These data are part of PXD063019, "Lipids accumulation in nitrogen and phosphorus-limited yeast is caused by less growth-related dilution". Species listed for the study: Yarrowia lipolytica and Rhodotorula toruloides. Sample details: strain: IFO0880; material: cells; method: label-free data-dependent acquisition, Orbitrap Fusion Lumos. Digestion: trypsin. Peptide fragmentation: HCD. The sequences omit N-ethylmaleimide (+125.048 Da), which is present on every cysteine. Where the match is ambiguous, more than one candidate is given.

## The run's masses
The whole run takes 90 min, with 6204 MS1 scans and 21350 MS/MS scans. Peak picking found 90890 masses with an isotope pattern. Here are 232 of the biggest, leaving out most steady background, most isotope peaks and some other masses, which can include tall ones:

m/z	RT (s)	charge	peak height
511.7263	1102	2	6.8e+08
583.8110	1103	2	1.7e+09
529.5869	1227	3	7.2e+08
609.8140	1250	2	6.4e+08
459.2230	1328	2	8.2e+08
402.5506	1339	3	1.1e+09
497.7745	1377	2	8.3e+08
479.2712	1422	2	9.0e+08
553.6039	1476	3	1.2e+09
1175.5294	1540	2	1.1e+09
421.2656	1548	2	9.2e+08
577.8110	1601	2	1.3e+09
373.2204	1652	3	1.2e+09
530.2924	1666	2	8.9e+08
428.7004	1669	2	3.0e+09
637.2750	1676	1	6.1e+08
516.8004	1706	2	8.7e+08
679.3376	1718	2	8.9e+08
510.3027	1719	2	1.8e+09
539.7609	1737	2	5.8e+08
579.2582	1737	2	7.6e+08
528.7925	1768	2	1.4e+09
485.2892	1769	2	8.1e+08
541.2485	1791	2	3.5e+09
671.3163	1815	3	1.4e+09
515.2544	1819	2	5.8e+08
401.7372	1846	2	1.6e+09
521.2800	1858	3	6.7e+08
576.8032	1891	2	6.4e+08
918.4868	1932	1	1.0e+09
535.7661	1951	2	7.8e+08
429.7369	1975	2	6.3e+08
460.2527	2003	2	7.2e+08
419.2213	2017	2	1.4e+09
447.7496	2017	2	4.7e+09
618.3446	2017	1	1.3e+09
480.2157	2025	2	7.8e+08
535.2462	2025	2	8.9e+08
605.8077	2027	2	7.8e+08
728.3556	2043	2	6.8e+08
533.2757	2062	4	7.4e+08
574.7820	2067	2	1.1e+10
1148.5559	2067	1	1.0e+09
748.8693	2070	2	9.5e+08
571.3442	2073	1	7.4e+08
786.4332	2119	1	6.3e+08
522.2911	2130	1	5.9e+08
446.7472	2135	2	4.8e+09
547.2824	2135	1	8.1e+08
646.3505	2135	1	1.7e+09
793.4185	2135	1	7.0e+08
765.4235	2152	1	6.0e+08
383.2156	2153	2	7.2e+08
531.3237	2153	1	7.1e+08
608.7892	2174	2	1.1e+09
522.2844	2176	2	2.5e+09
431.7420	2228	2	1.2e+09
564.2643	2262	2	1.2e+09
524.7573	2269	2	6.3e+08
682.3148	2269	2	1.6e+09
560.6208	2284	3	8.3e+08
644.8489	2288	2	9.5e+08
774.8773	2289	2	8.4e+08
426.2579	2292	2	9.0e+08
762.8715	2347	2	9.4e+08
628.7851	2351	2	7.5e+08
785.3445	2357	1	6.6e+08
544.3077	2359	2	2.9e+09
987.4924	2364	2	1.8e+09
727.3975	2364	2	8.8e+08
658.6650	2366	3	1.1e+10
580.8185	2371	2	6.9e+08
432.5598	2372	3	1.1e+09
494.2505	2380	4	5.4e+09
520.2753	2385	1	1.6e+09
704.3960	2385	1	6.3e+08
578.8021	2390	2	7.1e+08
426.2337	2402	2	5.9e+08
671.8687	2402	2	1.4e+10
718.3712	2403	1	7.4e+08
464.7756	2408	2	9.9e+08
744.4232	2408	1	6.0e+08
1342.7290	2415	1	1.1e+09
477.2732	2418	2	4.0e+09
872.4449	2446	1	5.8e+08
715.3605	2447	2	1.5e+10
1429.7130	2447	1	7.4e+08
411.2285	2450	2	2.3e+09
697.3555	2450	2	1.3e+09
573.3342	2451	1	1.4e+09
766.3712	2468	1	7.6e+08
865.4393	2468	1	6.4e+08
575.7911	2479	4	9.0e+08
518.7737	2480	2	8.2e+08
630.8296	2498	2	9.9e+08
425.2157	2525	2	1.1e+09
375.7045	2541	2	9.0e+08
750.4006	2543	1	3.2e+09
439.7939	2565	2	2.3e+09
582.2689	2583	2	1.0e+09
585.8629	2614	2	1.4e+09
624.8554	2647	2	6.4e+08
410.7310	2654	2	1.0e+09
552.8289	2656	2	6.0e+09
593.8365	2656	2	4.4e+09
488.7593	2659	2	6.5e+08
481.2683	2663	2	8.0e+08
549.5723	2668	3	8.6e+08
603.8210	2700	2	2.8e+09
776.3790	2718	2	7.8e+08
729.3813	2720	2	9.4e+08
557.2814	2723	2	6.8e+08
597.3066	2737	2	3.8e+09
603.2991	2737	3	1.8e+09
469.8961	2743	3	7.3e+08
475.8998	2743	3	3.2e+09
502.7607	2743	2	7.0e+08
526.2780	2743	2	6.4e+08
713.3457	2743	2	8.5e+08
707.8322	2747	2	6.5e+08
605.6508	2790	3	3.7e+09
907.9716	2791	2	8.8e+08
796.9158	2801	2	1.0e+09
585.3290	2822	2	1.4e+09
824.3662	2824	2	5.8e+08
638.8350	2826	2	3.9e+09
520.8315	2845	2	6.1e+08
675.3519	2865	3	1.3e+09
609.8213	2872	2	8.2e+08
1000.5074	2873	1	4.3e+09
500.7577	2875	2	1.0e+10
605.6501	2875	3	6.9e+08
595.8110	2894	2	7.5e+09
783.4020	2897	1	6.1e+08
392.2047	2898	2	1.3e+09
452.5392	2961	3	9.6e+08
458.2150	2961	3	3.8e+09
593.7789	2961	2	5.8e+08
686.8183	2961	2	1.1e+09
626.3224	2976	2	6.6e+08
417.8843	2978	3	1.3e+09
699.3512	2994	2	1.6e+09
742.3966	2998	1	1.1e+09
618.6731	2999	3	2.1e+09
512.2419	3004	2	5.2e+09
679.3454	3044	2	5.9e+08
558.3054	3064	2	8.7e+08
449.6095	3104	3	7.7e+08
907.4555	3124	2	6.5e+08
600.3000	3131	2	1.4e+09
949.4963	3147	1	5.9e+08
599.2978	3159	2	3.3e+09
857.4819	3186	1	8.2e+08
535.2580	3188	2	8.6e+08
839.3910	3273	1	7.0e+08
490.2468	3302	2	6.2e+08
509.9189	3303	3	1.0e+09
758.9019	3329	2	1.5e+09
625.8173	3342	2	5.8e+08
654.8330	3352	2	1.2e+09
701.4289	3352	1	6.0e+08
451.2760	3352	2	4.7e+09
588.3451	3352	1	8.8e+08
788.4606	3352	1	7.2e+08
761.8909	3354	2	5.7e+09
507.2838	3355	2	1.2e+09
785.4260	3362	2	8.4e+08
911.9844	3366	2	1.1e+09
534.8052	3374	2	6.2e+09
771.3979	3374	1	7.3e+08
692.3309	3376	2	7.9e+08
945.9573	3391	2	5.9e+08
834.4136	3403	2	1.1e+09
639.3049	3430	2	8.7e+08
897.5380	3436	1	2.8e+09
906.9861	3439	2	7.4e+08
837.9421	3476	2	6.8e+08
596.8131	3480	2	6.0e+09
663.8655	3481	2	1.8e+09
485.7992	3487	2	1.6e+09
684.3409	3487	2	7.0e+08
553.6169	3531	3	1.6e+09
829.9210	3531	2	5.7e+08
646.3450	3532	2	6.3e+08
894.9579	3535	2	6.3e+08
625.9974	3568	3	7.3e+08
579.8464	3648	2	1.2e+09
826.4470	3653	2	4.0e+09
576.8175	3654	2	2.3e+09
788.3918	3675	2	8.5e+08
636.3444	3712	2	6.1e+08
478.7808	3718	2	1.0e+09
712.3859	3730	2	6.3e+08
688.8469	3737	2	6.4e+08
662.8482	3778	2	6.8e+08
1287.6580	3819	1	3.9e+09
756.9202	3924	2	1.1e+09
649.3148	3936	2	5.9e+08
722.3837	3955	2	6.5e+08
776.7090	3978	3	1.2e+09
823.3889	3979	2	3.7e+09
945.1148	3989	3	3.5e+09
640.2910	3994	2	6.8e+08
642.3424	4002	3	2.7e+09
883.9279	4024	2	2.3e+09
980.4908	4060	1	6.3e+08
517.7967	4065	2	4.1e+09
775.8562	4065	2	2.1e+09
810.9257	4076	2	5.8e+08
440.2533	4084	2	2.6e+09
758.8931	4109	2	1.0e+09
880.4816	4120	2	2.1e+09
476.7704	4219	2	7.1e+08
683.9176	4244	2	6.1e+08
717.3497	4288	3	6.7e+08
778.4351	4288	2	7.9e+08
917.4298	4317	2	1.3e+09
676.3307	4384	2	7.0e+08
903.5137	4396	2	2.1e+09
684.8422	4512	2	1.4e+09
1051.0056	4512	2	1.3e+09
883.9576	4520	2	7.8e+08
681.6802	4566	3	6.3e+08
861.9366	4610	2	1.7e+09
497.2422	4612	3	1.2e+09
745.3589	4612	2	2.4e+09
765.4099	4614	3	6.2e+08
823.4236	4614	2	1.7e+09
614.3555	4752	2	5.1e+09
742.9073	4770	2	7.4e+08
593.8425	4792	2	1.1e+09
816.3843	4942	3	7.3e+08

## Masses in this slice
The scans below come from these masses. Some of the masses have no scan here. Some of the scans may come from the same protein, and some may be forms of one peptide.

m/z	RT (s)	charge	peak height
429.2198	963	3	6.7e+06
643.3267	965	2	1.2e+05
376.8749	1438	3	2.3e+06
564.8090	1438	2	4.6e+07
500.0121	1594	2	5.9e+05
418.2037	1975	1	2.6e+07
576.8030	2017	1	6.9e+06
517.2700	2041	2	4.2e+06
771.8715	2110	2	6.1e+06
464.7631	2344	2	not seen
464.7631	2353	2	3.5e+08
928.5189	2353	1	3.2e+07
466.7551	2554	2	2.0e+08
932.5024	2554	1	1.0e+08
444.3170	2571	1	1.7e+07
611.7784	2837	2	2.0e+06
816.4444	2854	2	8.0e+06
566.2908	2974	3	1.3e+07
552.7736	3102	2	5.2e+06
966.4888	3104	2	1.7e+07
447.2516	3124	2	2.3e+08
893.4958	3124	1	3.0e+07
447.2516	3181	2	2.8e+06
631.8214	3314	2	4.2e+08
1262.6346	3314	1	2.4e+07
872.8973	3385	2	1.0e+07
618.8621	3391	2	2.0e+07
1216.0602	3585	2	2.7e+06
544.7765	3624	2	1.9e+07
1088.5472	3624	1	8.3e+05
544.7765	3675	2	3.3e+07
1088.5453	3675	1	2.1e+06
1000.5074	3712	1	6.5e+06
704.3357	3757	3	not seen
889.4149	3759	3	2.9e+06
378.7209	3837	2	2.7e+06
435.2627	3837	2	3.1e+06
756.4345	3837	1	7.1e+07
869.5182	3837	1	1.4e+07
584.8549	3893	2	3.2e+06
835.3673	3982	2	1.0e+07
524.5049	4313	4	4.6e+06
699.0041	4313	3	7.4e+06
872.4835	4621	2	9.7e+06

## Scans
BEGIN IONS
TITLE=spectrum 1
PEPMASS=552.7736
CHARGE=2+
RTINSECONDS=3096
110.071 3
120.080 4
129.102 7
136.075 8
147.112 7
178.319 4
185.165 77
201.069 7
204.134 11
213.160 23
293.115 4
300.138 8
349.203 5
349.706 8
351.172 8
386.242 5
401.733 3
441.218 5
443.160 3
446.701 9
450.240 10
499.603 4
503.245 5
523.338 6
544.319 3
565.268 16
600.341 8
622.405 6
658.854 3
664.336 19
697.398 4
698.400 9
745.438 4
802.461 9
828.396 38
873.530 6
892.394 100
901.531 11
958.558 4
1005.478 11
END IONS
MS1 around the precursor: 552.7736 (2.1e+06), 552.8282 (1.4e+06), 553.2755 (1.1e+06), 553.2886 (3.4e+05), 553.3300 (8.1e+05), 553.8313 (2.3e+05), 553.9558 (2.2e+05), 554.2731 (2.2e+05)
Best candidate: VICVDVGM[Oxidation]K
Posterior probability: 99%
Alternative assignments: none close
Explained peaks: y7 (892.394), a2 (185.165), y7-CH4SO (828.396), b2 (213.160), y6 (664.336), y5 (565.268), y8 (1005.478), y4 (450.240), y7^2+ (446.701), y3 (351.172), y6-CH4SO (600.341), y1 (147.112), y1-H2O (129.102), b3 (441.218), y8^2+ (503.245), y4-CH4SO (386.242), int. CVD (443.160)

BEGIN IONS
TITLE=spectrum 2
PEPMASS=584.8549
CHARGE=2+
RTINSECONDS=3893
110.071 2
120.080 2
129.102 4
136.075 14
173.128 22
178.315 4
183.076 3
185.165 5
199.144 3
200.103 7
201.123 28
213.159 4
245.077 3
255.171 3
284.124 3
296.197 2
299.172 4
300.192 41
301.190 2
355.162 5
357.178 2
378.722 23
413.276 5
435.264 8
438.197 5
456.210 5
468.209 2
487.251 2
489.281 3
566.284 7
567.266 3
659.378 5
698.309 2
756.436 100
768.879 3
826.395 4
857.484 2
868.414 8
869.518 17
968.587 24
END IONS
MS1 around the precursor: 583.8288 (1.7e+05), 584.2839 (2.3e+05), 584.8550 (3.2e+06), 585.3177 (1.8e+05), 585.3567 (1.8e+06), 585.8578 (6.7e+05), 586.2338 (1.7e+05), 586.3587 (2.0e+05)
Best candidate: TVVLPGLVNTR
Posterior probability: 99%
Alternative assignments: none close
Explained peaks: y7 (756.436), b3 (300.192), b2 (201.123), y9 (968.587), y7^2+ (378.722), a2 (173.128), y8 (869.518), y8^2+ (435.264), b4 (413.276), int. VL-CO (185.165), y6 (659.378), int. VL (213.159), y4 (489.281), int. VV (199.144)

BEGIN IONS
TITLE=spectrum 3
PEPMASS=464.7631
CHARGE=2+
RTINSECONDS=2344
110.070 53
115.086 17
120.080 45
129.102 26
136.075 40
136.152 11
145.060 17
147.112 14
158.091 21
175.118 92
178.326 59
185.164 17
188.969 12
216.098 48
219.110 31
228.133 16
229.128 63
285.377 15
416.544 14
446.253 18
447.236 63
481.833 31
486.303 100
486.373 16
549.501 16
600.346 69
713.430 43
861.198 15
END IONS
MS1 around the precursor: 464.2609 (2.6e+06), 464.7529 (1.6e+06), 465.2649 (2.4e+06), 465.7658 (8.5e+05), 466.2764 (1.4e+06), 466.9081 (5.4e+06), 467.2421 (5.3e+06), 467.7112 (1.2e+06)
Best candidate: SGALNPLTR
Posterior probability: 99%
Alternative assignments: none close
Explained peaks: y4 (486.303), y1 (175.118), y5 (600.346), b3 (216.098), y6 (713.430), y1-NH3 (158.091), b2 (145.060)

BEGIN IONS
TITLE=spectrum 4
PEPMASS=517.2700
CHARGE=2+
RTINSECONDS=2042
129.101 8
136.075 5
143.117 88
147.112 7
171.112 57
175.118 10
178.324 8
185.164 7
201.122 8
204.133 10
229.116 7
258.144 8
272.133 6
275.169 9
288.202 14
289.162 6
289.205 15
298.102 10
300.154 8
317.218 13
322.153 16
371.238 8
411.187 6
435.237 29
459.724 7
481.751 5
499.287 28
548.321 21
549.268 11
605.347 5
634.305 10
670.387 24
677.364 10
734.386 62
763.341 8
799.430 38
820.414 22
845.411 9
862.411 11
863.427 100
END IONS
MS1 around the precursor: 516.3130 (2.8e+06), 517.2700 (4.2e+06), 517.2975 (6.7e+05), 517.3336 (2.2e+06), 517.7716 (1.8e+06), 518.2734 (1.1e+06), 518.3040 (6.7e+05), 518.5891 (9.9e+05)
Best candidate: AVEGEIIM[Oxidation]R
Posterior probability: 99%
Alternative assignments: none close
Explained peaks: y7 (863.427), a2 (143.117), y6 (734.386), b2 (171.112), y7-CH4SO (799.430), y3 (435.237), y6-CH4SO (670.387), y4 (548.321), y2 (322.153), y1 (175.118), y5 (677.364), y7-H2O (845.411), int. VE-CO (201.122), y3-CH4SO (371.238), b3 (300.154), int. VE (229.116), y8^2+ (481.751)

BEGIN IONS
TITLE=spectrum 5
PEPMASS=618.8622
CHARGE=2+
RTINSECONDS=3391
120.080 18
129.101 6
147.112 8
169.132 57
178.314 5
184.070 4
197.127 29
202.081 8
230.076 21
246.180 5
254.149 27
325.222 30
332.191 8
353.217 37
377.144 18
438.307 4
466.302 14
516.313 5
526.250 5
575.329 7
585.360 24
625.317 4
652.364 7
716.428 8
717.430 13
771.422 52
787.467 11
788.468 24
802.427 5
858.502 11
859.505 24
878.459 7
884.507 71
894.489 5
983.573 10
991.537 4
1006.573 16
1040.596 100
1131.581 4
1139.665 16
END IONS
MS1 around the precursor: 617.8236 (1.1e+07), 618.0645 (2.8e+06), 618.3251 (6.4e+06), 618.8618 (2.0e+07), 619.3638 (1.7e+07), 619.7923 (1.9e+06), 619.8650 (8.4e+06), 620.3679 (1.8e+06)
Best candidate: PVGVIGEPEIVK
Posterior probability: 99%
Alternative assignments: none close
Explained peaks: y10 (1040.596), y8 (884.507), a2 (169.132), y7 (771.422), b4 (353.217), a4 (325.222), b2 (197.127), b3 (254.149), y5 (585.360), y11 (1139.665), b5 (466.302), y9 (983.573), y1 (147.112), b7 (652.364), b9 (878.459), y1-H2O (129.101), y2 (246.180), b10 (991.537), a5 (438.307)

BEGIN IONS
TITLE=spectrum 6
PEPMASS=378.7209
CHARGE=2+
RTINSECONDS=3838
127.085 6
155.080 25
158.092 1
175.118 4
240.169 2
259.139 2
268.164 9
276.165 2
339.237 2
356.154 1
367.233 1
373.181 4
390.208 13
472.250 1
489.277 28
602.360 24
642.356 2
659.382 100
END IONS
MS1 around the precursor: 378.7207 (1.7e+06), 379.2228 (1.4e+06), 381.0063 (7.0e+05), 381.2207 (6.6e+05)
Best candidate: PGLVNTR
Posterior probability: 99%
Alternative assignments: none close
Explained peaks: y6 (659.382), y4 (489.277), b2 (155.080), y5 (602.360), y3 (390.208), b3 (268.164), a2 (127.085), y1 (175.118), y3-NH3 (373.181), y2 (276.165), a4 (339.237), y6-NH3 (642.356), y2-NH3 (259.139), a3 (240.169), y4-NH3 (472.250), y1-NH3 (158.092), b4 (367.233)

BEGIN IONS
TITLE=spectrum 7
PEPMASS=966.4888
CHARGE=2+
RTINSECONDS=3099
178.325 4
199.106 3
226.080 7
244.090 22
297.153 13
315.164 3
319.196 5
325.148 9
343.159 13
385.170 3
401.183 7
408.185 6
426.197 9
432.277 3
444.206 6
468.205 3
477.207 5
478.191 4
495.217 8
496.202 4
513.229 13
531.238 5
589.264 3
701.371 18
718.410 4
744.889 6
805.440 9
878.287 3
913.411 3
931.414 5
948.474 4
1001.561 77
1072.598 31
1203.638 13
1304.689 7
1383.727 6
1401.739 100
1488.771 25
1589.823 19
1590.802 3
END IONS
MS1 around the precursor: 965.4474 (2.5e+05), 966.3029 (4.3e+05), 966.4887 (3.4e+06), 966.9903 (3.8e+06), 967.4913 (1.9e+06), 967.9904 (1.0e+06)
Best candidate: ENVTSPTMAPVSSQALATK
Posterior probability: 99%
Alternative assignments: none close
Explained peaks: y14 (1401.739), y10 (1001.561), y11 (1072.598), y15 (1488.771), b2 (244.090), y16 (1589.823), y14^2+ (701.371), b5-H2O (513.229), y12 (1203.638), b3 (343.159), y8 (805.440), b3-H2O (325.148), b4-H2O (426.197), y13 (1304.689), b2-H2O (226.080), int. PTMA (401.183), y14-H2O (1383.727), b4 (444.206), y15^2+ (744.889), y3 (319.196), b9 (931.414), b5 (531.238), y7 (718.410), y4 (432.277), b9-H2O (913.411), int. PT (199.106), a3 (315.164)

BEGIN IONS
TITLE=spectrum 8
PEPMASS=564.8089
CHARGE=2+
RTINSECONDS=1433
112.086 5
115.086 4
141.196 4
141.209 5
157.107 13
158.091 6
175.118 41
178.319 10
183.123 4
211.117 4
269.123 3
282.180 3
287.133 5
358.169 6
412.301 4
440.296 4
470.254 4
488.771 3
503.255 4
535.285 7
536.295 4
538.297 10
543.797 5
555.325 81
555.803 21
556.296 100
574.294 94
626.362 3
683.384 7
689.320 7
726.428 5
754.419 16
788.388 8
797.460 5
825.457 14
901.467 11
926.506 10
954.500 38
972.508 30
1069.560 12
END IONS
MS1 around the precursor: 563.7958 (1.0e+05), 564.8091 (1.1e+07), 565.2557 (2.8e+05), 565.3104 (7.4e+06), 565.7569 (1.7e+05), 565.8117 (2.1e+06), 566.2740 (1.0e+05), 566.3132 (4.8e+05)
Best candidate: RALVDAGAAER
Posterior probability: 99%
Alternative assignments: none close
Explained peaks: precursor-NH3^2+ (556.296), y6 (574.294), b5 (555.325), y1 (175.118), b10 (954.500), y10 (972.508), precursor-H2O^2+ (555.803), b8 (754.419), b9 (825.457), y1-H2O (157.107), y9 (901.467), a10 (926.506), b5-NH3 (538.297), y8 (788.388), y7 (689.320), b7 (683.384), y1-NH3 (158.091), y3-NH3 (358.169), a9 (797.460), y2-NH3 (287.133), imm. R-NH3 (112.086), a8 (726.428), a4 (412.301), b4 (440.296), y5 (503.255), b2-NH3 (211.117), b6 (626.362)

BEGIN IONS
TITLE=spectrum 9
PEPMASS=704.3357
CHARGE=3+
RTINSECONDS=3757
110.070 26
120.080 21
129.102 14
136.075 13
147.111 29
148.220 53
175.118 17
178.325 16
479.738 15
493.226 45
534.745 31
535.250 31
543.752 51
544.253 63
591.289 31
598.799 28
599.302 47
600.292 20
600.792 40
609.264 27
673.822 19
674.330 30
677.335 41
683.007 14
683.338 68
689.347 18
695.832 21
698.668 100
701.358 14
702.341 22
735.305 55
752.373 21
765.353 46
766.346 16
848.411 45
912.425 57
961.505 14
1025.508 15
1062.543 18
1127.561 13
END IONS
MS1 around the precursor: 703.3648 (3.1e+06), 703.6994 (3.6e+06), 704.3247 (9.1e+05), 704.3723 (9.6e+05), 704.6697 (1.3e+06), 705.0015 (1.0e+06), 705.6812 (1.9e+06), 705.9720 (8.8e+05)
Best candidate: SFNRDDLHTLFGVASEM[Oxidation]R
Posterior probability: 90%
Alternative assignments: none close
Explained peaks: precursor-NH3^3+ (698.668), b9^2+ isotope (544.253), y8 (912.425), b6 (735.305), b9^2+ (543.752), y7 (765.353), b8^2+ (493.226), b9-H2O^2+ isotope (535.250), b10-H2O^2+ (591.289), b9-H2O^2+ (534.745), b11^2+ isotope (674.330), y5 (609.264), imm. H (110.070), b12^2+ (702.341), imm. F (120.080), b10^2+ (600.292), b11^2+ (673.822), y1 (175.118), y9 (1025.508), y7-CH4SO (701.358), y9-CH4SO (961.505), precursor-CH4SO^3+ (683.007)

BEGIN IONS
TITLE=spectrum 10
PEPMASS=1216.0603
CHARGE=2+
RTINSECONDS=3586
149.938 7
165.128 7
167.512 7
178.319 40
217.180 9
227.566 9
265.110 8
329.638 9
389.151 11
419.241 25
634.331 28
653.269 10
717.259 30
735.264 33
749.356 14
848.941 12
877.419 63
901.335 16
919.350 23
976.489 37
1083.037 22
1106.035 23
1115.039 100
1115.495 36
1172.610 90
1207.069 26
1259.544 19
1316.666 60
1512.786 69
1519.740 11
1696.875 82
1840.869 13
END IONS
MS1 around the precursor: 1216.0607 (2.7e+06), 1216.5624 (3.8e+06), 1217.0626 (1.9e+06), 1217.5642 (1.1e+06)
Best candidate: DSPM[Oxidation]GSGSPSPVGSPVVGADGSAPFR
Posterior probability: 90%
Alternative assignments: none close
Explained peaks: y24^2+ (1115.039), y12 (1172.610), y18 (1696.875), y16 (1512.786), y9 (877.419), y14 (1316.666), y10 (976.489), b8 (735.264), b8-H2O (717.259), y6 (634.331), precursor-H2O^2+ (1207.069), y3 (419.241), b10 (919.350), y24-H2O^2+ (1106.035), y24-CH4SO^2+ (1083.037), b10-H2O (901.335), y7 (749.356), y18^2+ (848.941), int. SPM[Oxidation]G (389.151)

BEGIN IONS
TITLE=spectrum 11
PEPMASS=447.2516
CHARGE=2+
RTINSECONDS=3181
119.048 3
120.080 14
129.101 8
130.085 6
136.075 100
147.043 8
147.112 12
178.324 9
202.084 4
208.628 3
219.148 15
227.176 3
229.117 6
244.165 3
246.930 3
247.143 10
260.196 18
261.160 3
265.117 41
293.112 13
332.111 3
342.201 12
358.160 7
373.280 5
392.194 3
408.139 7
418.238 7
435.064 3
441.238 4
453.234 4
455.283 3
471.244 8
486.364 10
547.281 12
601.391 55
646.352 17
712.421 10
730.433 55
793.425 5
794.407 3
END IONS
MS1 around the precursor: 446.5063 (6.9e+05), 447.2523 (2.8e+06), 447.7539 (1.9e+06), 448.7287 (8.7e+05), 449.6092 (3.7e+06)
Best candidate: YEDLLLK
Posterior probability: 99%
Alternative assignments: none close
Explained peaks: imm. Y (136.075), y6 (730.433), y5 (601.391), a2 (265.117), y2 (260.196), b2 (293.112), y1 (147.112), int. DLL (342.201), y6-H2O (712.421), y4 (486.364), y1-H2O (129.101), int. EDLL (471.244), int. EDL (358.160), b3 (408.139), int. DL (229.117), y1-NH3 (130.085), y3 (373.280), int. LL (227.176), int. DLLL (455.283)

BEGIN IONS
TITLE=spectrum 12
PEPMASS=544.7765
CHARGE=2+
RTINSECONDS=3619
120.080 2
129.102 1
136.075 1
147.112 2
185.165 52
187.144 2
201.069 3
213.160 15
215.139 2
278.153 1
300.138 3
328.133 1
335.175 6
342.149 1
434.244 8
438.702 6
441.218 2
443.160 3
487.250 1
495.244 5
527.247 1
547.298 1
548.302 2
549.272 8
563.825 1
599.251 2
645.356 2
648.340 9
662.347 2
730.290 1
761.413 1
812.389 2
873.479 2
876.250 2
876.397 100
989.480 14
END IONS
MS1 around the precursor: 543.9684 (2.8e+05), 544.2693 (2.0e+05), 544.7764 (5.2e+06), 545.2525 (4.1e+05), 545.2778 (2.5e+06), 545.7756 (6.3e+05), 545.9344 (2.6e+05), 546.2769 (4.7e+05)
Against scan 1, the neutral mass is about 15.99 Da lighter. Shared peaks include that scan's b2, b3 and y1. Moved by the same mass: scan 1's y3 to 335.175, y4 to 434.244, y5 to 549.272, y6 to 648.340, y7 to 876.397.
Best candidate: VICVDVGMK
Posterior probability: 99%
Alternative assignments: none close
Explained peaks: y7 (876.397), a2 (185.165), b2 (213.160), y8 (989.480), y6 (648.340), y4 (434.244), y5 (549.272), y7^2+ (438.702), y3 (335.175), y8^2+ (495.244), int. CVD (443.160), int. CV-CO (300.138), b3 (441.218), y1 (147.112), int. IC (342.149), y2 (278.153), int. CV (328.133), y1-H2O (129.102)

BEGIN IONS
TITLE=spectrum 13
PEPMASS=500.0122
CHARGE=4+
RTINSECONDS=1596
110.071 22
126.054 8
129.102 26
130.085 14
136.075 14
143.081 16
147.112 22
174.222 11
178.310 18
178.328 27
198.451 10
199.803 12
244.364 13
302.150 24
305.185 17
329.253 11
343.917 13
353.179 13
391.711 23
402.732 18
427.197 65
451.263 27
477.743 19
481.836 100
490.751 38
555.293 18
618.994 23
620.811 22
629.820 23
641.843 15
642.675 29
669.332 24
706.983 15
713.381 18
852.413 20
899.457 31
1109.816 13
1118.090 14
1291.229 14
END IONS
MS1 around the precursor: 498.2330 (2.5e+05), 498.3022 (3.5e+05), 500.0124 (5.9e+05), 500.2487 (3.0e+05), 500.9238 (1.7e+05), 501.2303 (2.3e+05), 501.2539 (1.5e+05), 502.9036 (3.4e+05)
Best candidate: not identified

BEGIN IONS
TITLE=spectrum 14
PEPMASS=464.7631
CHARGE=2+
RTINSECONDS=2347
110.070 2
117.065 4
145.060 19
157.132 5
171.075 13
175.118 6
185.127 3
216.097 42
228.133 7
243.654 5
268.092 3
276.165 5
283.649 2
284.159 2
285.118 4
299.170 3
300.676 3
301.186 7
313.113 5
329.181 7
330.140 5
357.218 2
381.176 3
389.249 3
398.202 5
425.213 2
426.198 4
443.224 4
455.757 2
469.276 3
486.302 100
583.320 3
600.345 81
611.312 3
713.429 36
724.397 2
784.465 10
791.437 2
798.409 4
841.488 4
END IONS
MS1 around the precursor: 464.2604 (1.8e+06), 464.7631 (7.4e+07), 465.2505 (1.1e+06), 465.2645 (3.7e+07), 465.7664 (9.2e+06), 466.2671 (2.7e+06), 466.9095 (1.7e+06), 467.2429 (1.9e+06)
The same precursor as scan 3 and at about the same time. Recurring here: scan 3's b2, b3, y1, y4, y5 and y6.
Best candidate: SGALNPLTR
Posterior probability: 99%
Alternative assignments: none close
Explained peaks: y4 (486.302), y5 (600.345), b3 (216.097), y6 (713.429), b2 (145.060), y7 (784.465), a4 (301.186), int. LN (228.133), b4 (329.181), y1 (175.118), y4^2+ (243.654), int. AL-CO (157.132), y2 (276.165), b5 (443.224), a2 (117.065), b5-NH3 (426.198), y8 (841.488), y5^2+ (300.676), int. AL (185.127), y5-NH3 (583.320), y4-NH3 (469.276), y3 (389.249), int. ALN (299.170), precursor-H2O^2+ (455.757), y6^2+ (357.218), b5-H2O (425.213)

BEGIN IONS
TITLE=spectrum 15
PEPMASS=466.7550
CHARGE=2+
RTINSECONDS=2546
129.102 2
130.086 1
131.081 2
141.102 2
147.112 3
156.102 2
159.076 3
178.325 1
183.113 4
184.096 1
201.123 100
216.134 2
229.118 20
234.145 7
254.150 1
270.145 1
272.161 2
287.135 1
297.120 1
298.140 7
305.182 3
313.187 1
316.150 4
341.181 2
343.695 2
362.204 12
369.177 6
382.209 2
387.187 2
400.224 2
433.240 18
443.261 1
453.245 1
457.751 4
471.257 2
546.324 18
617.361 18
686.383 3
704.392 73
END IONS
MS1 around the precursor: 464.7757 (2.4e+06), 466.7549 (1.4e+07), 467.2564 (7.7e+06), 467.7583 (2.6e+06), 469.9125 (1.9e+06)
Best candidate: DLSALAGASK
Posterior probability: 99%
Alternative assignments: none close
Explained peaks: a2 (201.123), y8 (704.392), b2 (229.118), y5 (433.240), y6 (546.324), y7 (617.361), y4 (362.204), b3-H2O (298.140), y2 (234.145), b4-H2O (369.177), b3 (316.150), precursor-H2O^2+ (457.751), y8-H2O (686.383), y3 (305.182), int. SA (159.076), y1 (147.112), y1-H2O (129.102), int. SA-CO (131.081), int. LSA (272.161), y8-H2O^2+ (343.695), b4 (387.187), y2-H2O (216.134), int. LSA-H2O (254.150), y1-NH3 (130.086), int. AGAS (287.135), int. ALAG (313.187)

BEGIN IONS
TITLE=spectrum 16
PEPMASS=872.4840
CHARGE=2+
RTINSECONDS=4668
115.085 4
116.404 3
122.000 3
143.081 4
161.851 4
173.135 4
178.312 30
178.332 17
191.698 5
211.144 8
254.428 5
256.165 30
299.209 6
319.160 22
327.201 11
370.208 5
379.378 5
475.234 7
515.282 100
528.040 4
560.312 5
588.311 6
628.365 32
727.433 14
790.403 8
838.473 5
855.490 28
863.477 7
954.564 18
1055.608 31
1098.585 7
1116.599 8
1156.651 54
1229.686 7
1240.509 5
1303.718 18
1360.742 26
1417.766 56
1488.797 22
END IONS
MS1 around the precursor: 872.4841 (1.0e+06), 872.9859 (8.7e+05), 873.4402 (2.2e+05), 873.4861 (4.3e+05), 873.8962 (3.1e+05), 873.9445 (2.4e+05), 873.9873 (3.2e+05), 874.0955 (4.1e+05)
Best candidate: AALAGGFTTVQVLPVGDK
Posterior probability: 99%
Alternative assignments: none close
Explained peaks: y5 (515.282), y14 (1417.766), y11 (1156.651), y6 (628.365), y10 (1055.608), b3 (256.165), y8 (855.490), y13 (1360.742), y3 (319.160), y15 (1488.797), y12 (1303.718), y9 (954.564), y7 (727.433), b4 (327.201), int. LP (211.144), b9 (790.403), b12 (1116.599), precursor-H2O^2+ (863.477), b12-H2O (1098.585), b13 (1229.686), a4 (299.209), b7 (588.311), y8-NH3 (838.473), a2 (115.085), b2 (143.081)

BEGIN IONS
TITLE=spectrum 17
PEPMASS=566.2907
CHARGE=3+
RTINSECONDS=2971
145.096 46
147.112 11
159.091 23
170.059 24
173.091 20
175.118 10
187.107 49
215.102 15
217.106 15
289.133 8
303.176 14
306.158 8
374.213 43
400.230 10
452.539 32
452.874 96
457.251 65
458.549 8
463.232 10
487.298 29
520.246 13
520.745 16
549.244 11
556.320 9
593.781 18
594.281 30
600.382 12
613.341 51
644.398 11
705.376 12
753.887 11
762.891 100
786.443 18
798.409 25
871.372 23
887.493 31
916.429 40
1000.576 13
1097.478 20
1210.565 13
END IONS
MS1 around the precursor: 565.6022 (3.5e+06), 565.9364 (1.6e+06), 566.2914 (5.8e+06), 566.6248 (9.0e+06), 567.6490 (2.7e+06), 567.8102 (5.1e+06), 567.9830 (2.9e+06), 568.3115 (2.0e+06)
Best candidate: TADNASHLTGELIAGAR
Posterior probability: 99%
Alternative assignments: none close
Explained peaks: y15^2+ (762.891), a2 (145.096), y4 (374.213), y9 (887.493), y5 (487.298), y16^2+ (798.409), b2 (173.091), b11 (1097.478), y8 (786.443), y3 (303.176), y10 (1000.576), b12 (1210.565), y6 (600.382), y14^2+ (705.376), y15-H2O^2+ (753.887), b11^2+ (549.244), y1 (175.118)

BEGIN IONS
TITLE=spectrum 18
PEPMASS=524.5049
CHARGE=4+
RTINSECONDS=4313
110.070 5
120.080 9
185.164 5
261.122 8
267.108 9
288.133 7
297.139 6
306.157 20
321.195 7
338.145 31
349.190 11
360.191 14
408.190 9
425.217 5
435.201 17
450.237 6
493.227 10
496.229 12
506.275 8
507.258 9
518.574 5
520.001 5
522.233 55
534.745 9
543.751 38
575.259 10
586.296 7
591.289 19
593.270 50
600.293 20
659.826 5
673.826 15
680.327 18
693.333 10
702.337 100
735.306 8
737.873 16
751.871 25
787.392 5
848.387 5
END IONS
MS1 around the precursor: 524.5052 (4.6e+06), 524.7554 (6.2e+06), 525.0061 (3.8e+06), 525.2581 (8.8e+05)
Relative to scan 9, this peptide measures about 15.99 Da lighter. Recurring here: that scan's b6, b8^2+, b9^2+, b10^2+, b11^2+ and b12^2+. Moved by the same mass: scan 9's y5 to 593.270.
Best candidate: SFNRDDLHTLFGVASEMR
Posterior probability: 99%
Alternative assignments: none close
Explained peaks: b12^2+ (702.337), y4 (522.233), y5 (593.270), b9^2+ (543.751), b13^2+ (751.871), b10^2+ (600.293), y2 (306.157), b10-H2O^2+ (591.289), y3 (435.201), b11^2+ (673.826), b8^2+ (493.227), y5-H2O (575.259), b12-H2O^2+ (693.333), b9-H2O^2+ (534.745), imm. F (120.080), b6 (735.306), y5-H2O^2+ (288.133), y5^2+ (297.139), b14^2+ (787.392), precursor-H2O^4+ (520.001), b7 (848.387), imm. H (110.070)

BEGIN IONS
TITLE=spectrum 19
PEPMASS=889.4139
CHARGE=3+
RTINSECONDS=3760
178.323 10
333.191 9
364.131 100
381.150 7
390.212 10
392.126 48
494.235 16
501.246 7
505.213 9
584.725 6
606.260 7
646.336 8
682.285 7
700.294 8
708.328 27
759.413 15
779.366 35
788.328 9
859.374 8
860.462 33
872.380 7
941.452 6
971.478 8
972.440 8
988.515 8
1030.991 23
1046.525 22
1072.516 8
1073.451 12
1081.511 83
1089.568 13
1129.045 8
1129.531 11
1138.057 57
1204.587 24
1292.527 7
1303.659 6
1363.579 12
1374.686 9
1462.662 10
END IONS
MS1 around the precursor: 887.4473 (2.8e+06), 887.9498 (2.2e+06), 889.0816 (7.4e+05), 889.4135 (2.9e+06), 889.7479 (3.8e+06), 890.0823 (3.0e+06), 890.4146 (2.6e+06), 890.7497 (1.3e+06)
Best candidate: CYITSQNHGYAVDTQTLQQGWK
Posterior probability: 99%
Alternative assignments: none close
Explained peaks: a2 (364.131), y19^2+ (1081.511), y20^2+ (1138.057), b2 (392.126), y7 (860.462), y10 (1204.587), y18^2+ (1030.991), y6 (759.413), y9 (1089.568), b11 (1363.579), y20-NH3^2+ (1129.531), b12 (1462.662), y3 (390.212), b3 (505.213), y2 (333.191), y12 (1374.686), y8-NH3 (971.478), y20-H2O^2+ (1129.045), y8 (988.515), y19-H2O^2+ (1072.516), y5 (646.336), b10 (1292.527), b11^2+ (682.285), y4-NH3 (501.246), b4 (606.260), y11 (1303.659)

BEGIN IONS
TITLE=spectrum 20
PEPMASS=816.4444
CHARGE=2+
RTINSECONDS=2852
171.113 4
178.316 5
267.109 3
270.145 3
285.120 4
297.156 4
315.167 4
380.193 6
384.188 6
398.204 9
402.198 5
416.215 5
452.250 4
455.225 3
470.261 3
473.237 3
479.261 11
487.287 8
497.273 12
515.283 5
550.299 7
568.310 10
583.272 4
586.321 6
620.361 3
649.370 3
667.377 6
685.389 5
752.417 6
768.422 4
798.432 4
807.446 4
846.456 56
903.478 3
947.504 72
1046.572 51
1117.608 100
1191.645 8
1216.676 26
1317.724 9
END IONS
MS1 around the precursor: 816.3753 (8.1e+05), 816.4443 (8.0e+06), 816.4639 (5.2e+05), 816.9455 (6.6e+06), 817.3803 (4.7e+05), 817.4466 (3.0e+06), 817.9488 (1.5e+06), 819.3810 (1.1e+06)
Best candidate: LGGSTVAVTPETSSVVK
Posterior probability: 99%
Alternative assignments: none close
Explained peaks: y11 (1117.608), y9 (947.504), y8 (846.456), y10 (1046.572), y12 (1216.676), b6-H2O (497.273), b7-H2O (568.310), y13 (1317.724), b5-H2O (398.204), a6 (487.287), y11-H2O^2+ (550.299), b7 (586.321), b8-H2O (667.377), b6 (515.283), b5 (416.215), b8 (685.389), b4-H2O (297.156), b9-H2O (768.422), precursor-H2O^2+ (807.446), b2 (171.113), b4 (315.167), y6 (620.361)

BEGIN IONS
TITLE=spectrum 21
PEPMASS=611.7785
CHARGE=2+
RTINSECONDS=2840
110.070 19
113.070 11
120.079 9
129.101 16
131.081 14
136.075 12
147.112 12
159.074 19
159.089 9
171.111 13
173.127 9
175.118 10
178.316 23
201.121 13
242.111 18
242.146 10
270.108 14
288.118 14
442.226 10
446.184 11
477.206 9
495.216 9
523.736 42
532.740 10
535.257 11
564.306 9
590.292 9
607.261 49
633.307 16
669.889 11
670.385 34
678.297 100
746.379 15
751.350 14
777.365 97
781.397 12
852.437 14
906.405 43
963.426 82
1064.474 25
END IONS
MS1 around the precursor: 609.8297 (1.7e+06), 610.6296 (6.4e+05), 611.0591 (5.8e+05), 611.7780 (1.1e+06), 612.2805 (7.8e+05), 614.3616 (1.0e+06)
Best candidate: ASTGEVACFGR
Posterior probability: 99%
Alternative assignments: none close
Explained peaks: y5 (678.297), y6 (777.365), y8 (963.426), y4 (607.261), y7 (906.405), y9-H2O^2+ (523.736), y9 (1064.474), b2 (159.074), b3-H2O (242.111), int. TGE-H2O (270.108), int. TGE (288.118), a2 (131.081), int. VA (171.111), b5 (446.184), y1 (175.118), y9^2+ (532.740), imm. F (120.079)

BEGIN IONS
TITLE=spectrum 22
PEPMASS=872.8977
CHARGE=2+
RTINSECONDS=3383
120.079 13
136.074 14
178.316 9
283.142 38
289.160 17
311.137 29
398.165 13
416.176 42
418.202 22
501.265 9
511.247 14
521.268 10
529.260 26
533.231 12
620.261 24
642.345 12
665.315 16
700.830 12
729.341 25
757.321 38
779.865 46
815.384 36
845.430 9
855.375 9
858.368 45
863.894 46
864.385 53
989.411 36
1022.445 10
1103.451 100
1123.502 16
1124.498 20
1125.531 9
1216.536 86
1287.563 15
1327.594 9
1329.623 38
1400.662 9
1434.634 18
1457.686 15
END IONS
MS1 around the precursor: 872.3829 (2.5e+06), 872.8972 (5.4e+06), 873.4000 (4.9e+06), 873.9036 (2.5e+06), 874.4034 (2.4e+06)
Best candidate: N[Deamidated]ATGALLNMTHSDENR
Posterior probability: 99%
Alternative assignments: none close
Explained peaks: y9 (1103.451), y10 (1216.536), precursor-NH3^2+ (864.385), precursor-H2O^2+ (863.894), y14^2+ (779.865), y7 (858.368), b5 (416.176), y11 (1329.623), y6 (757.321), y8 (989.411), y15^2+ (815.384), b6 (529.260), y13^2+ (729.341), y5 (620.261), y3 (418.202), y2 (289.160), y11^2+ (665.315), y13 (1457.686), b6-H2O (511.247), b5-H2O (398.165), b7 (642.345), y12^2+ (700.830), y4 (533.231), y12 (1400.662), a6 (501.265), b11 (1125.531), b13 (1327.594)

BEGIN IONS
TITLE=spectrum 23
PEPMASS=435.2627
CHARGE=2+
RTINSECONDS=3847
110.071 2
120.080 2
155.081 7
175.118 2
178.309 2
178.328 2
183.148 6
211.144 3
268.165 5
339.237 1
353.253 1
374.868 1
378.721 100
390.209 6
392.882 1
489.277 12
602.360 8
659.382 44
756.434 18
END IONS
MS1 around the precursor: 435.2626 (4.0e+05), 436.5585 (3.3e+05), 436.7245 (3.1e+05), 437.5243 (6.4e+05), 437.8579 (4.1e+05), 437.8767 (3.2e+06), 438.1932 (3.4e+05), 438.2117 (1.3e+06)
Relative to scan 6, the neutral mass is about 113.08 Da heavier. The two peak together, so the shorter may have broken off the longer in the ion source. The peaks in common include scan 6's y1, y3, y4, y5 and y6. Shifted by that mass: that scan's b2 to 268.165 (b3 here).
Best candidate: LPGLVNTR
Posterior probability: 99%
Alternative assignments: none close
Explained peaks: y7^2+ (378.721), y6 (659.382), y7 (756.434), y4 (489.277), y5 (602.360), int. PG (155.081), a2 (183.148), y3 (390.209), b3 (268.165), b2 (211.144), y1 (175.118)

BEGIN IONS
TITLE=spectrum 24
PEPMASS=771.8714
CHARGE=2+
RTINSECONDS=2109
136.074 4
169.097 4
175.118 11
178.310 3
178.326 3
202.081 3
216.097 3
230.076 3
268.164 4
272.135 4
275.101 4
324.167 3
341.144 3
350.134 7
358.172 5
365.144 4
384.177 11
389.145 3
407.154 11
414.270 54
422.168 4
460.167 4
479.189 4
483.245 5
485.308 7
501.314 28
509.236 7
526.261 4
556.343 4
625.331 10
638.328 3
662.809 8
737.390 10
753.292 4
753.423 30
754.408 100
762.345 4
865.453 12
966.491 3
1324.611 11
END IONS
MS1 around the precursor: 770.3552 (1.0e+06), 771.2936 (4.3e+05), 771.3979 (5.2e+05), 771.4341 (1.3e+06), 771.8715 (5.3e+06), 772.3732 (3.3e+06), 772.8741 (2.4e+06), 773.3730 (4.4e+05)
Best candidate: SVHVTNVQTENDIS
Posterior probability: 85%
Alternative assignments: none close
Explained peaks: b8 (865.453), b12 (1324.611), b7 (737.390), b12^2+ (662.809), b2-H2O (169.097), b9 (966.491), b6 (638.328), b3 (324.167)

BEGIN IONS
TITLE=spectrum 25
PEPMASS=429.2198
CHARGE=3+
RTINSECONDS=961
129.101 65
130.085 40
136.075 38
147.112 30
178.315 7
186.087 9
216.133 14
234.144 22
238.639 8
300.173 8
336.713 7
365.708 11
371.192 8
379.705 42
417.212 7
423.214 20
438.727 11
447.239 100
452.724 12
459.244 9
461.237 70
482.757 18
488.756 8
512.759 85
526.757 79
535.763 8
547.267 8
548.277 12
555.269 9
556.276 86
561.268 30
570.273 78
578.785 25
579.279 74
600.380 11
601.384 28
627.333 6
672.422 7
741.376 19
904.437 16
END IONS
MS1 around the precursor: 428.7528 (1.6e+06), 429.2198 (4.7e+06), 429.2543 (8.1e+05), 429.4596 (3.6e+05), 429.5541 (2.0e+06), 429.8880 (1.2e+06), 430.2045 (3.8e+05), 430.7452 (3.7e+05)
Best candidate: YRRPANYMSK
Posterior probability: 99%
Alternative assignments: none close
Explained peaks: b8^2+ (526.757), b9^2+ (570.273), b7^2+ (461.237), y1-H2O (129.101), b6^2+ (379.705), y1-NH3 (130.085), imm. Y (136.075), y1 (147.112), b9-H2O^2+ (561.268), y2 (234.144), precursor-H2O^3+ (423.214), b6-NH3 (741.376), b7-NH3 (904.437), y2-H2O (216.133), b7-NH3^2+ (452.724), b3-NH3 (459.244), int. AN (186.087), b6-NH3^2+ (371.192), b3^2+ (238.639), b5-NH3 (627.333)

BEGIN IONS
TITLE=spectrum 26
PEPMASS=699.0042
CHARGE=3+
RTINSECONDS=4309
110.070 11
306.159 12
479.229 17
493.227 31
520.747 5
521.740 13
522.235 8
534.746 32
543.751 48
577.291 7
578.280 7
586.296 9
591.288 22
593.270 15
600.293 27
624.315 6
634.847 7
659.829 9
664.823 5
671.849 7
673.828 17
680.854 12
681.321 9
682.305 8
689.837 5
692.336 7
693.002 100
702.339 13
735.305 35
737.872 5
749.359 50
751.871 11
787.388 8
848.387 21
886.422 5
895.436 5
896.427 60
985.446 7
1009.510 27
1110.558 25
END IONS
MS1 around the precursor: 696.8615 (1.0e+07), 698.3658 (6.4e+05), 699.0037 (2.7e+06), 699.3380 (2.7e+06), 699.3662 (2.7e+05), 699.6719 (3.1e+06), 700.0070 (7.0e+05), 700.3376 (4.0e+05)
Same neutral mass as scan 18, in a different charge state and at about the same time. Shared peaks include that scan's b10^2+, b11^2+, b12^2+, b13^2+, b14^2+, y2, y4 and y5.
Best candidate: SFNRDDLHTLFGVASEMR
Posterior probability: 99%
Alternative assignments: none close
Explained peaks: precursor-H2O^3+ (693.002), y8 (896.427), y7 (749.359), b9^2+ (543.751), b6 (735.305), b9-H2O^2+ (534.746), b8^2+ (493.227), y9 (1009.510), b10^2+ (600.293), y10 (1110.558), b10-H2O^2+ (591.288), b7 (848.387), b11^2+ (673.828), y5 (593.270), b12^2+ (702.339), y2 (306.159), y12^2+ (680.854), imm. H (110.070), b13^2+ (751.871), b14^2+ (787.388), y4 (522.235), y6 (692.336), b8 (985.446), y12-H2O^2+ (671.849), y11^2+ (624.315), b16-H2O^2+ (886.422), b11-H2O^2+ (664.823)

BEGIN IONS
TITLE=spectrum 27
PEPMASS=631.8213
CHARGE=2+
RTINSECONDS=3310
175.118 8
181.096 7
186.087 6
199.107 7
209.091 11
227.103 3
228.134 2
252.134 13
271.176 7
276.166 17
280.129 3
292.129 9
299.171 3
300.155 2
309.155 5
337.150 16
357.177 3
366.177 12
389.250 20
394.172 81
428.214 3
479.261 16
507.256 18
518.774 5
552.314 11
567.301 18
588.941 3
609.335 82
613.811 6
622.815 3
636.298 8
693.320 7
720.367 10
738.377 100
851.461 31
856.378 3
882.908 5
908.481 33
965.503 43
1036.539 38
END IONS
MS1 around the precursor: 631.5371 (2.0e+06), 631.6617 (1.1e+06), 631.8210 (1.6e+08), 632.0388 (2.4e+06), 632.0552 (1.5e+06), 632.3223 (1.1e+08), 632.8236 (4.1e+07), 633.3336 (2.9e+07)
Best candidate: EPAGGLEGYLTR
Posterior probability: 99%
Alternative assignments: none close
Explained peaks: y6 (738.377), y5 (609.335), b5-H2O (394.172), y9 (965.503), y10 (1036.539), y8 (908.481), y7 (851.461), y3 (389.250), y11^2+ (567.301), b6-H2O (507.256), y2 (276.166), b4-H2O (337.150), y4 (552.314), b2-H2O (209.091), y6-H2O (720.367), y1 (175.118), b7-H2O (636.298), a2 (199.107), b8-H2O (693.320), int. AGG (186.087), y10^2+ (518.774), int. GGLE (357.177), int. AGGL (299.171), precursor-H2O^2+ (622.815), b2 (227.103), b3-H2O (280.129), b9-H2O (856.378), int. GLE (300.155), int. GGL (228.134)

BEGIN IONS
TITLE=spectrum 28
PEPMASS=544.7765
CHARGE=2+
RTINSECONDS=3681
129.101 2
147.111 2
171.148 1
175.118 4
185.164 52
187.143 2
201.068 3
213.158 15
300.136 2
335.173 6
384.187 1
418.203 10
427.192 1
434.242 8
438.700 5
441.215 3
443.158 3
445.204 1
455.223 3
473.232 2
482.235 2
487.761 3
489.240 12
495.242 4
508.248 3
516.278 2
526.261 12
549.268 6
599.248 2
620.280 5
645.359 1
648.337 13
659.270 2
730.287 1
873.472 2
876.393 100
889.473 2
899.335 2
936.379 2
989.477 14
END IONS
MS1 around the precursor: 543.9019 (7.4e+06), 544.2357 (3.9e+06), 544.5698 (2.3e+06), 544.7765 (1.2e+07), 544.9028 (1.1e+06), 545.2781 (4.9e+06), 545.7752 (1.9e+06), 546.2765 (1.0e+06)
The same precursor as scan 12. Recurring here: that scan's y3, y4, y5, y6, y7, y7^2+, y8 and y8^2+.
Best candidate: VICVDVGMK
Posterior probability: 99%
Alternative assignments: none close
Explained peaks: y7 (876.393), a2 (185.164), b2 (213.158), y8 (989.477), y6 (648.337), y4 (434.242), y5 (549.268), y3 (335.173), y7^2+ (438.700), y8^2+ (495.242), b3 (441.215), int. CVD (443.158), y1 (147.111), y1-H2O (129.101)

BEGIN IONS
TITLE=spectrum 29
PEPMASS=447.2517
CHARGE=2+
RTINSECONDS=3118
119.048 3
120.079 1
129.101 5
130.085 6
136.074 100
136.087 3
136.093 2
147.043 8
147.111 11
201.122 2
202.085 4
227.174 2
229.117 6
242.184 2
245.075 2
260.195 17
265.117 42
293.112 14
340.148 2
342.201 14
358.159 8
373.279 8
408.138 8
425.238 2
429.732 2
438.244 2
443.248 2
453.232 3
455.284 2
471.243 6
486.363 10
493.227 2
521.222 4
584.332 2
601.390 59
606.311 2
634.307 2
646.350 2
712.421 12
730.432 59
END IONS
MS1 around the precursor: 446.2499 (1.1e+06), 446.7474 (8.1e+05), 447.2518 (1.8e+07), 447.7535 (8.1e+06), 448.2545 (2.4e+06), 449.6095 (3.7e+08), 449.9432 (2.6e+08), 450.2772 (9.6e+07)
The same precursor as scan 11. The peaks in common include that scan's b2, b3, y1, y2, y3, y4, y5 and y6.
Best candidate: YEDLLLK
Posterior probability: 99%
Alternative assignments: none close
Explained peaks: imm. Y (136.074), y6 (730.432), y5 (601.390), a2 (265.117), y2 (260.195), int. DLL (342.201), b2 (293.112), y6-H2O (712.421), y1 (147.111), y4 (486.363), y3 (373.279), b3 (408.138), int. EDL (358.159), int. EDLL (471.243), int. DL (229.117), y1-NH3 (130.085), y1-H2O (129.101), b4 (521.222), int. DLLL (455.284), y2-H2O (242.184), int. ED (245.075), int. DL-CO (201.122), int. LL (227.174), b5 (634.307), a4 (493.227), int. EDL-H2O (340.148), precursor-H2O^2+ (438.244), a5 (606.311)

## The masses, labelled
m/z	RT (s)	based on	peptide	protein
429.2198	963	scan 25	YRRPANYMSK	Ammonium-dependent carbamoyl phosphate synthetase (A0A2T0A411)
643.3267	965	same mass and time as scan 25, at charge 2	YRRPANYMSK	Ammonium-dependent carbamoyl phosphate synthetase (A0A2T0A411)
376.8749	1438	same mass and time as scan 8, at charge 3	RALVDAGAAER	Vacuolar protein 8 (A0A061BIJ2)
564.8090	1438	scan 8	RALVDAGAAER	Vacuolar protein 8 (A0A061BIJ2)
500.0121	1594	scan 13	unknown	-
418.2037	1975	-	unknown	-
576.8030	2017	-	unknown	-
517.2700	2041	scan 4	AVEGEIIM[Oxidation]R	BY PROTMAP: gi|472585968|gb|EMS23510.1| mitochondrial small subunit ribosomal protein S28 [Rhodosporidium toruloides NP11] gi|647395634|emb|CDR37213.1| RHTO0S02e12090g1_1 [Rhodosporidium toruloides] (A0A0K3CAI3)
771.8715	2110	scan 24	SVHVTNVQTENDIS	Ammonium-dependent carbamoyl phosphate synthetase (A0A2T0A411)
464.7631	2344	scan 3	SGALNPLTR	Vacuolar protein 8 (A0A061BIJ2)
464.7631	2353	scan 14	SGALNPLTR	Vacuolar protein 8 (A0A061BIJ2)
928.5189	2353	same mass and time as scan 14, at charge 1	SGALNPLTR	Vacuolar protein 8 (A0A061BIJ2)
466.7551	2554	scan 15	DLSALAGASK	Ammonium-dependent carbamoyl phosphate synthetase (A0A2T0A411)
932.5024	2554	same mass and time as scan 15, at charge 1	DLSALAGASK	Ammonium-dependent carbamoyl phosphate synthetase (A0A2T0A411)
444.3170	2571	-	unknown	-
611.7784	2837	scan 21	ASTGEVACFGR	Ammonium-dependent carbamoyl phosphate synthetase (A0A2T0A411)
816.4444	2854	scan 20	LGGSTVAVTPETSSVVK	Ammonium-dependent carbamoyl phosphate synthetase (A0A2T0A411)
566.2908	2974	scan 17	TADNASHLTGELIAGAR	Ammonium-dependent carbamoyl phosphate synthetase (A0A2T0A411)
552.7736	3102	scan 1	VICVDVGM[Oxidation]K	Ammonium-dependent carbamoyl phosphate synthetase (A0A2T0A411)
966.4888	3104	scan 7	ENVTSPTMAPVSSQALATK	Ammonium-dependent carbamoyl phosphate synthetase (A0A2T0A411)
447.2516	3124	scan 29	YEDLLLK	BY PROTMAP: gi|472585968|gb|EMS23510.1| mitochondrial small subunit ribosomal protein S28 [Rhodosporidium toruloides NP11] gi|647395634|emb|CDR37213.1| RHTO0S02e12090g1_1 [Rhodosporidium toruloides] (A0A0K3CAI3)
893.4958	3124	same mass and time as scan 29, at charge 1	YEDLLLK	BY PROTMAP: gi|472585968|gb|EMS23510.1| mitochondrial small subunit ribosomal protein S28 [Rhodosporidium toruloides NP11] gi|647395634|emb|CDR37213.1| RHTO0S02e12090g1_1 [Rhodosporidium toruloides] (A0A0K3CAI3)
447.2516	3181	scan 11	YEDLLLK	BY PROTMAP: gi|472585968|gb|EMS23510.1| mitochondrial small subunit ribosomal protein S28 [Rhodosporidium toruloides NP11] gi|647395634|emb|CDR37213.1| RHTO0S02e12090g1_1 [Rhodosporidium toruloides] (A0A0K3CAI3)
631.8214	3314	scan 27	EPAGGLEGYLTR	Vacuolar protein 8 (A0A061BIJ2)
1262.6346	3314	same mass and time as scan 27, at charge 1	EPAGGLEGYLTR	Vacuolar protein 8 (A0A061BIJ2)
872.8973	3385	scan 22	N[Deamidated]ATGALLNMTHSDENR	Vacuolar protein 8 (A0A061BIJ2)
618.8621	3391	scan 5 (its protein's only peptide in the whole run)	PVGVIGEPEIVK	RHTO0S32e00364g1_1 (A0A061BIB0) (rests on one peptide)
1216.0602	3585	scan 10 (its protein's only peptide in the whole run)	DSPM[Oxidation]GSGSPSPVGSPVVGADGSAPFR	Serine/threonine-protein phosphatase (A0A061B287) (rests on one peptide)
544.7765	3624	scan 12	VICVDVGMK	Ammonium-dependent carbamoyl phosphate synthetase (A0A2T0A411)
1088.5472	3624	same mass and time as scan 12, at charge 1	VICVDVGMK	Ammonium-dependent carbamoyl phosphate synthetase (A0A2T0A411)
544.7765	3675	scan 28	VICVDVGMK	Ammonium-dependent carbamoyl phosphate synthetase (A0A2T0A411)
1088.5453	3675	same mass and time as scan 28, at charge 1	VICVDVGMK	Ammonium-dependent carbamoyl phosphate synthetase (A0A2T0A411)
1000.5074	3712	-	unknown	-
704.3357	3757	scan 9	SFNRDDLHTLFGVASEM[Oxidation]R	Ammonium-dependent carbamoyl phosphate synthetase (A0A2T0A411)
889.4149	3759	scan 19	CYITSQNHGYAVDTQTLQQGWK	Ammonium-dependent carbamoyl phosphate synthetase (A0A2T0A411)
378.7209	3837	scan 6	PGLVNTR	Ammonium-dependent carbamoyl phosphate synthetase (A0A2T0A411)
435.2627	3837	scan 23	LPGLVNTR	Ammonium-dependent carbamoyl phosphate synthetase (A0A2T0A411)
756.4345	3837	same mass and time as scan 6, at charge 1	PGLVNTR	Ammonium-dependent carbamoyl phosphate synthetase (A0A2T0A411)
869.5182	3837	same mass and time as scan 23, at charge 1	LPGLVNTR	Ammonium-dependent carbamoyl phosphate synthetase (A0A2T0A411)
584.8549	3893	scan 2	TVVLPGLVNTR	Ammonium-dependent carbamoyl phosphate synthetase (A0A2T0A411)
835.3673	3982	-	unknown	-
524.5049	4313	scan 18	SFNRDDLHTLFGVASEMR	Ammonium-dependent carbamoyl phosphate synthetase (A0A2T0A411)
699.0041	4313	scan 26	SFNRDDLHTLFGVASEMR	Ammonium-dependent carbamoyl phosphate synthetase (A0A2T0A411)
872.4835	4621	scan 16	AALAGGFTTVQVLPVGDK	Ammonium-dependent carbamoyl phosphate synthetase (A0A2T0A411)

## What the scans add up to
- Scans 1, 2, 6, 7, 9, 12, 15, 16, 17, 18, 19, 20, 21, 23, 24, 25, 26 and 28: 14 peptides of Ammonium-dependent carbamoyl phosphate synthetase (AAT19DRAFT_16681, A0A2T0A411). These scans cover residues 208-216, 320-341, 1330-1340, 1448-1457, 1505-1515, 1535-1552, 1582-1598, 1652-1665, 1839-1848, 1874-1892, 1957-1974 and 2013-2029 of its 2253 residues.
- Scans 3, 8, 14, 22 and 27: 4 peptides of Vacuolar protein 8 (RHTO0S_33e00584g, A0A061BIJ2). These scans cover residues 167-175, 187-202, 371-381 and 461-472 of its 560 residues.
- Scans 4, 11 and 29: 2 peptides of BY PROTMAP: gi|472585968|gb|EMS23510.1| mitochondrial small subunit ribosomal protein S28 [Rhodosporidium toruloides NP11] gi|647395634|emb|CDR37213.1| RHTO0S02e12090g1_1 [Rhodosporidium toruloides] (FGENESH: predicted gene_5.165, A0A0K3CAI3). These scans cover residues 303-309 and 316-324 of its 337 residues.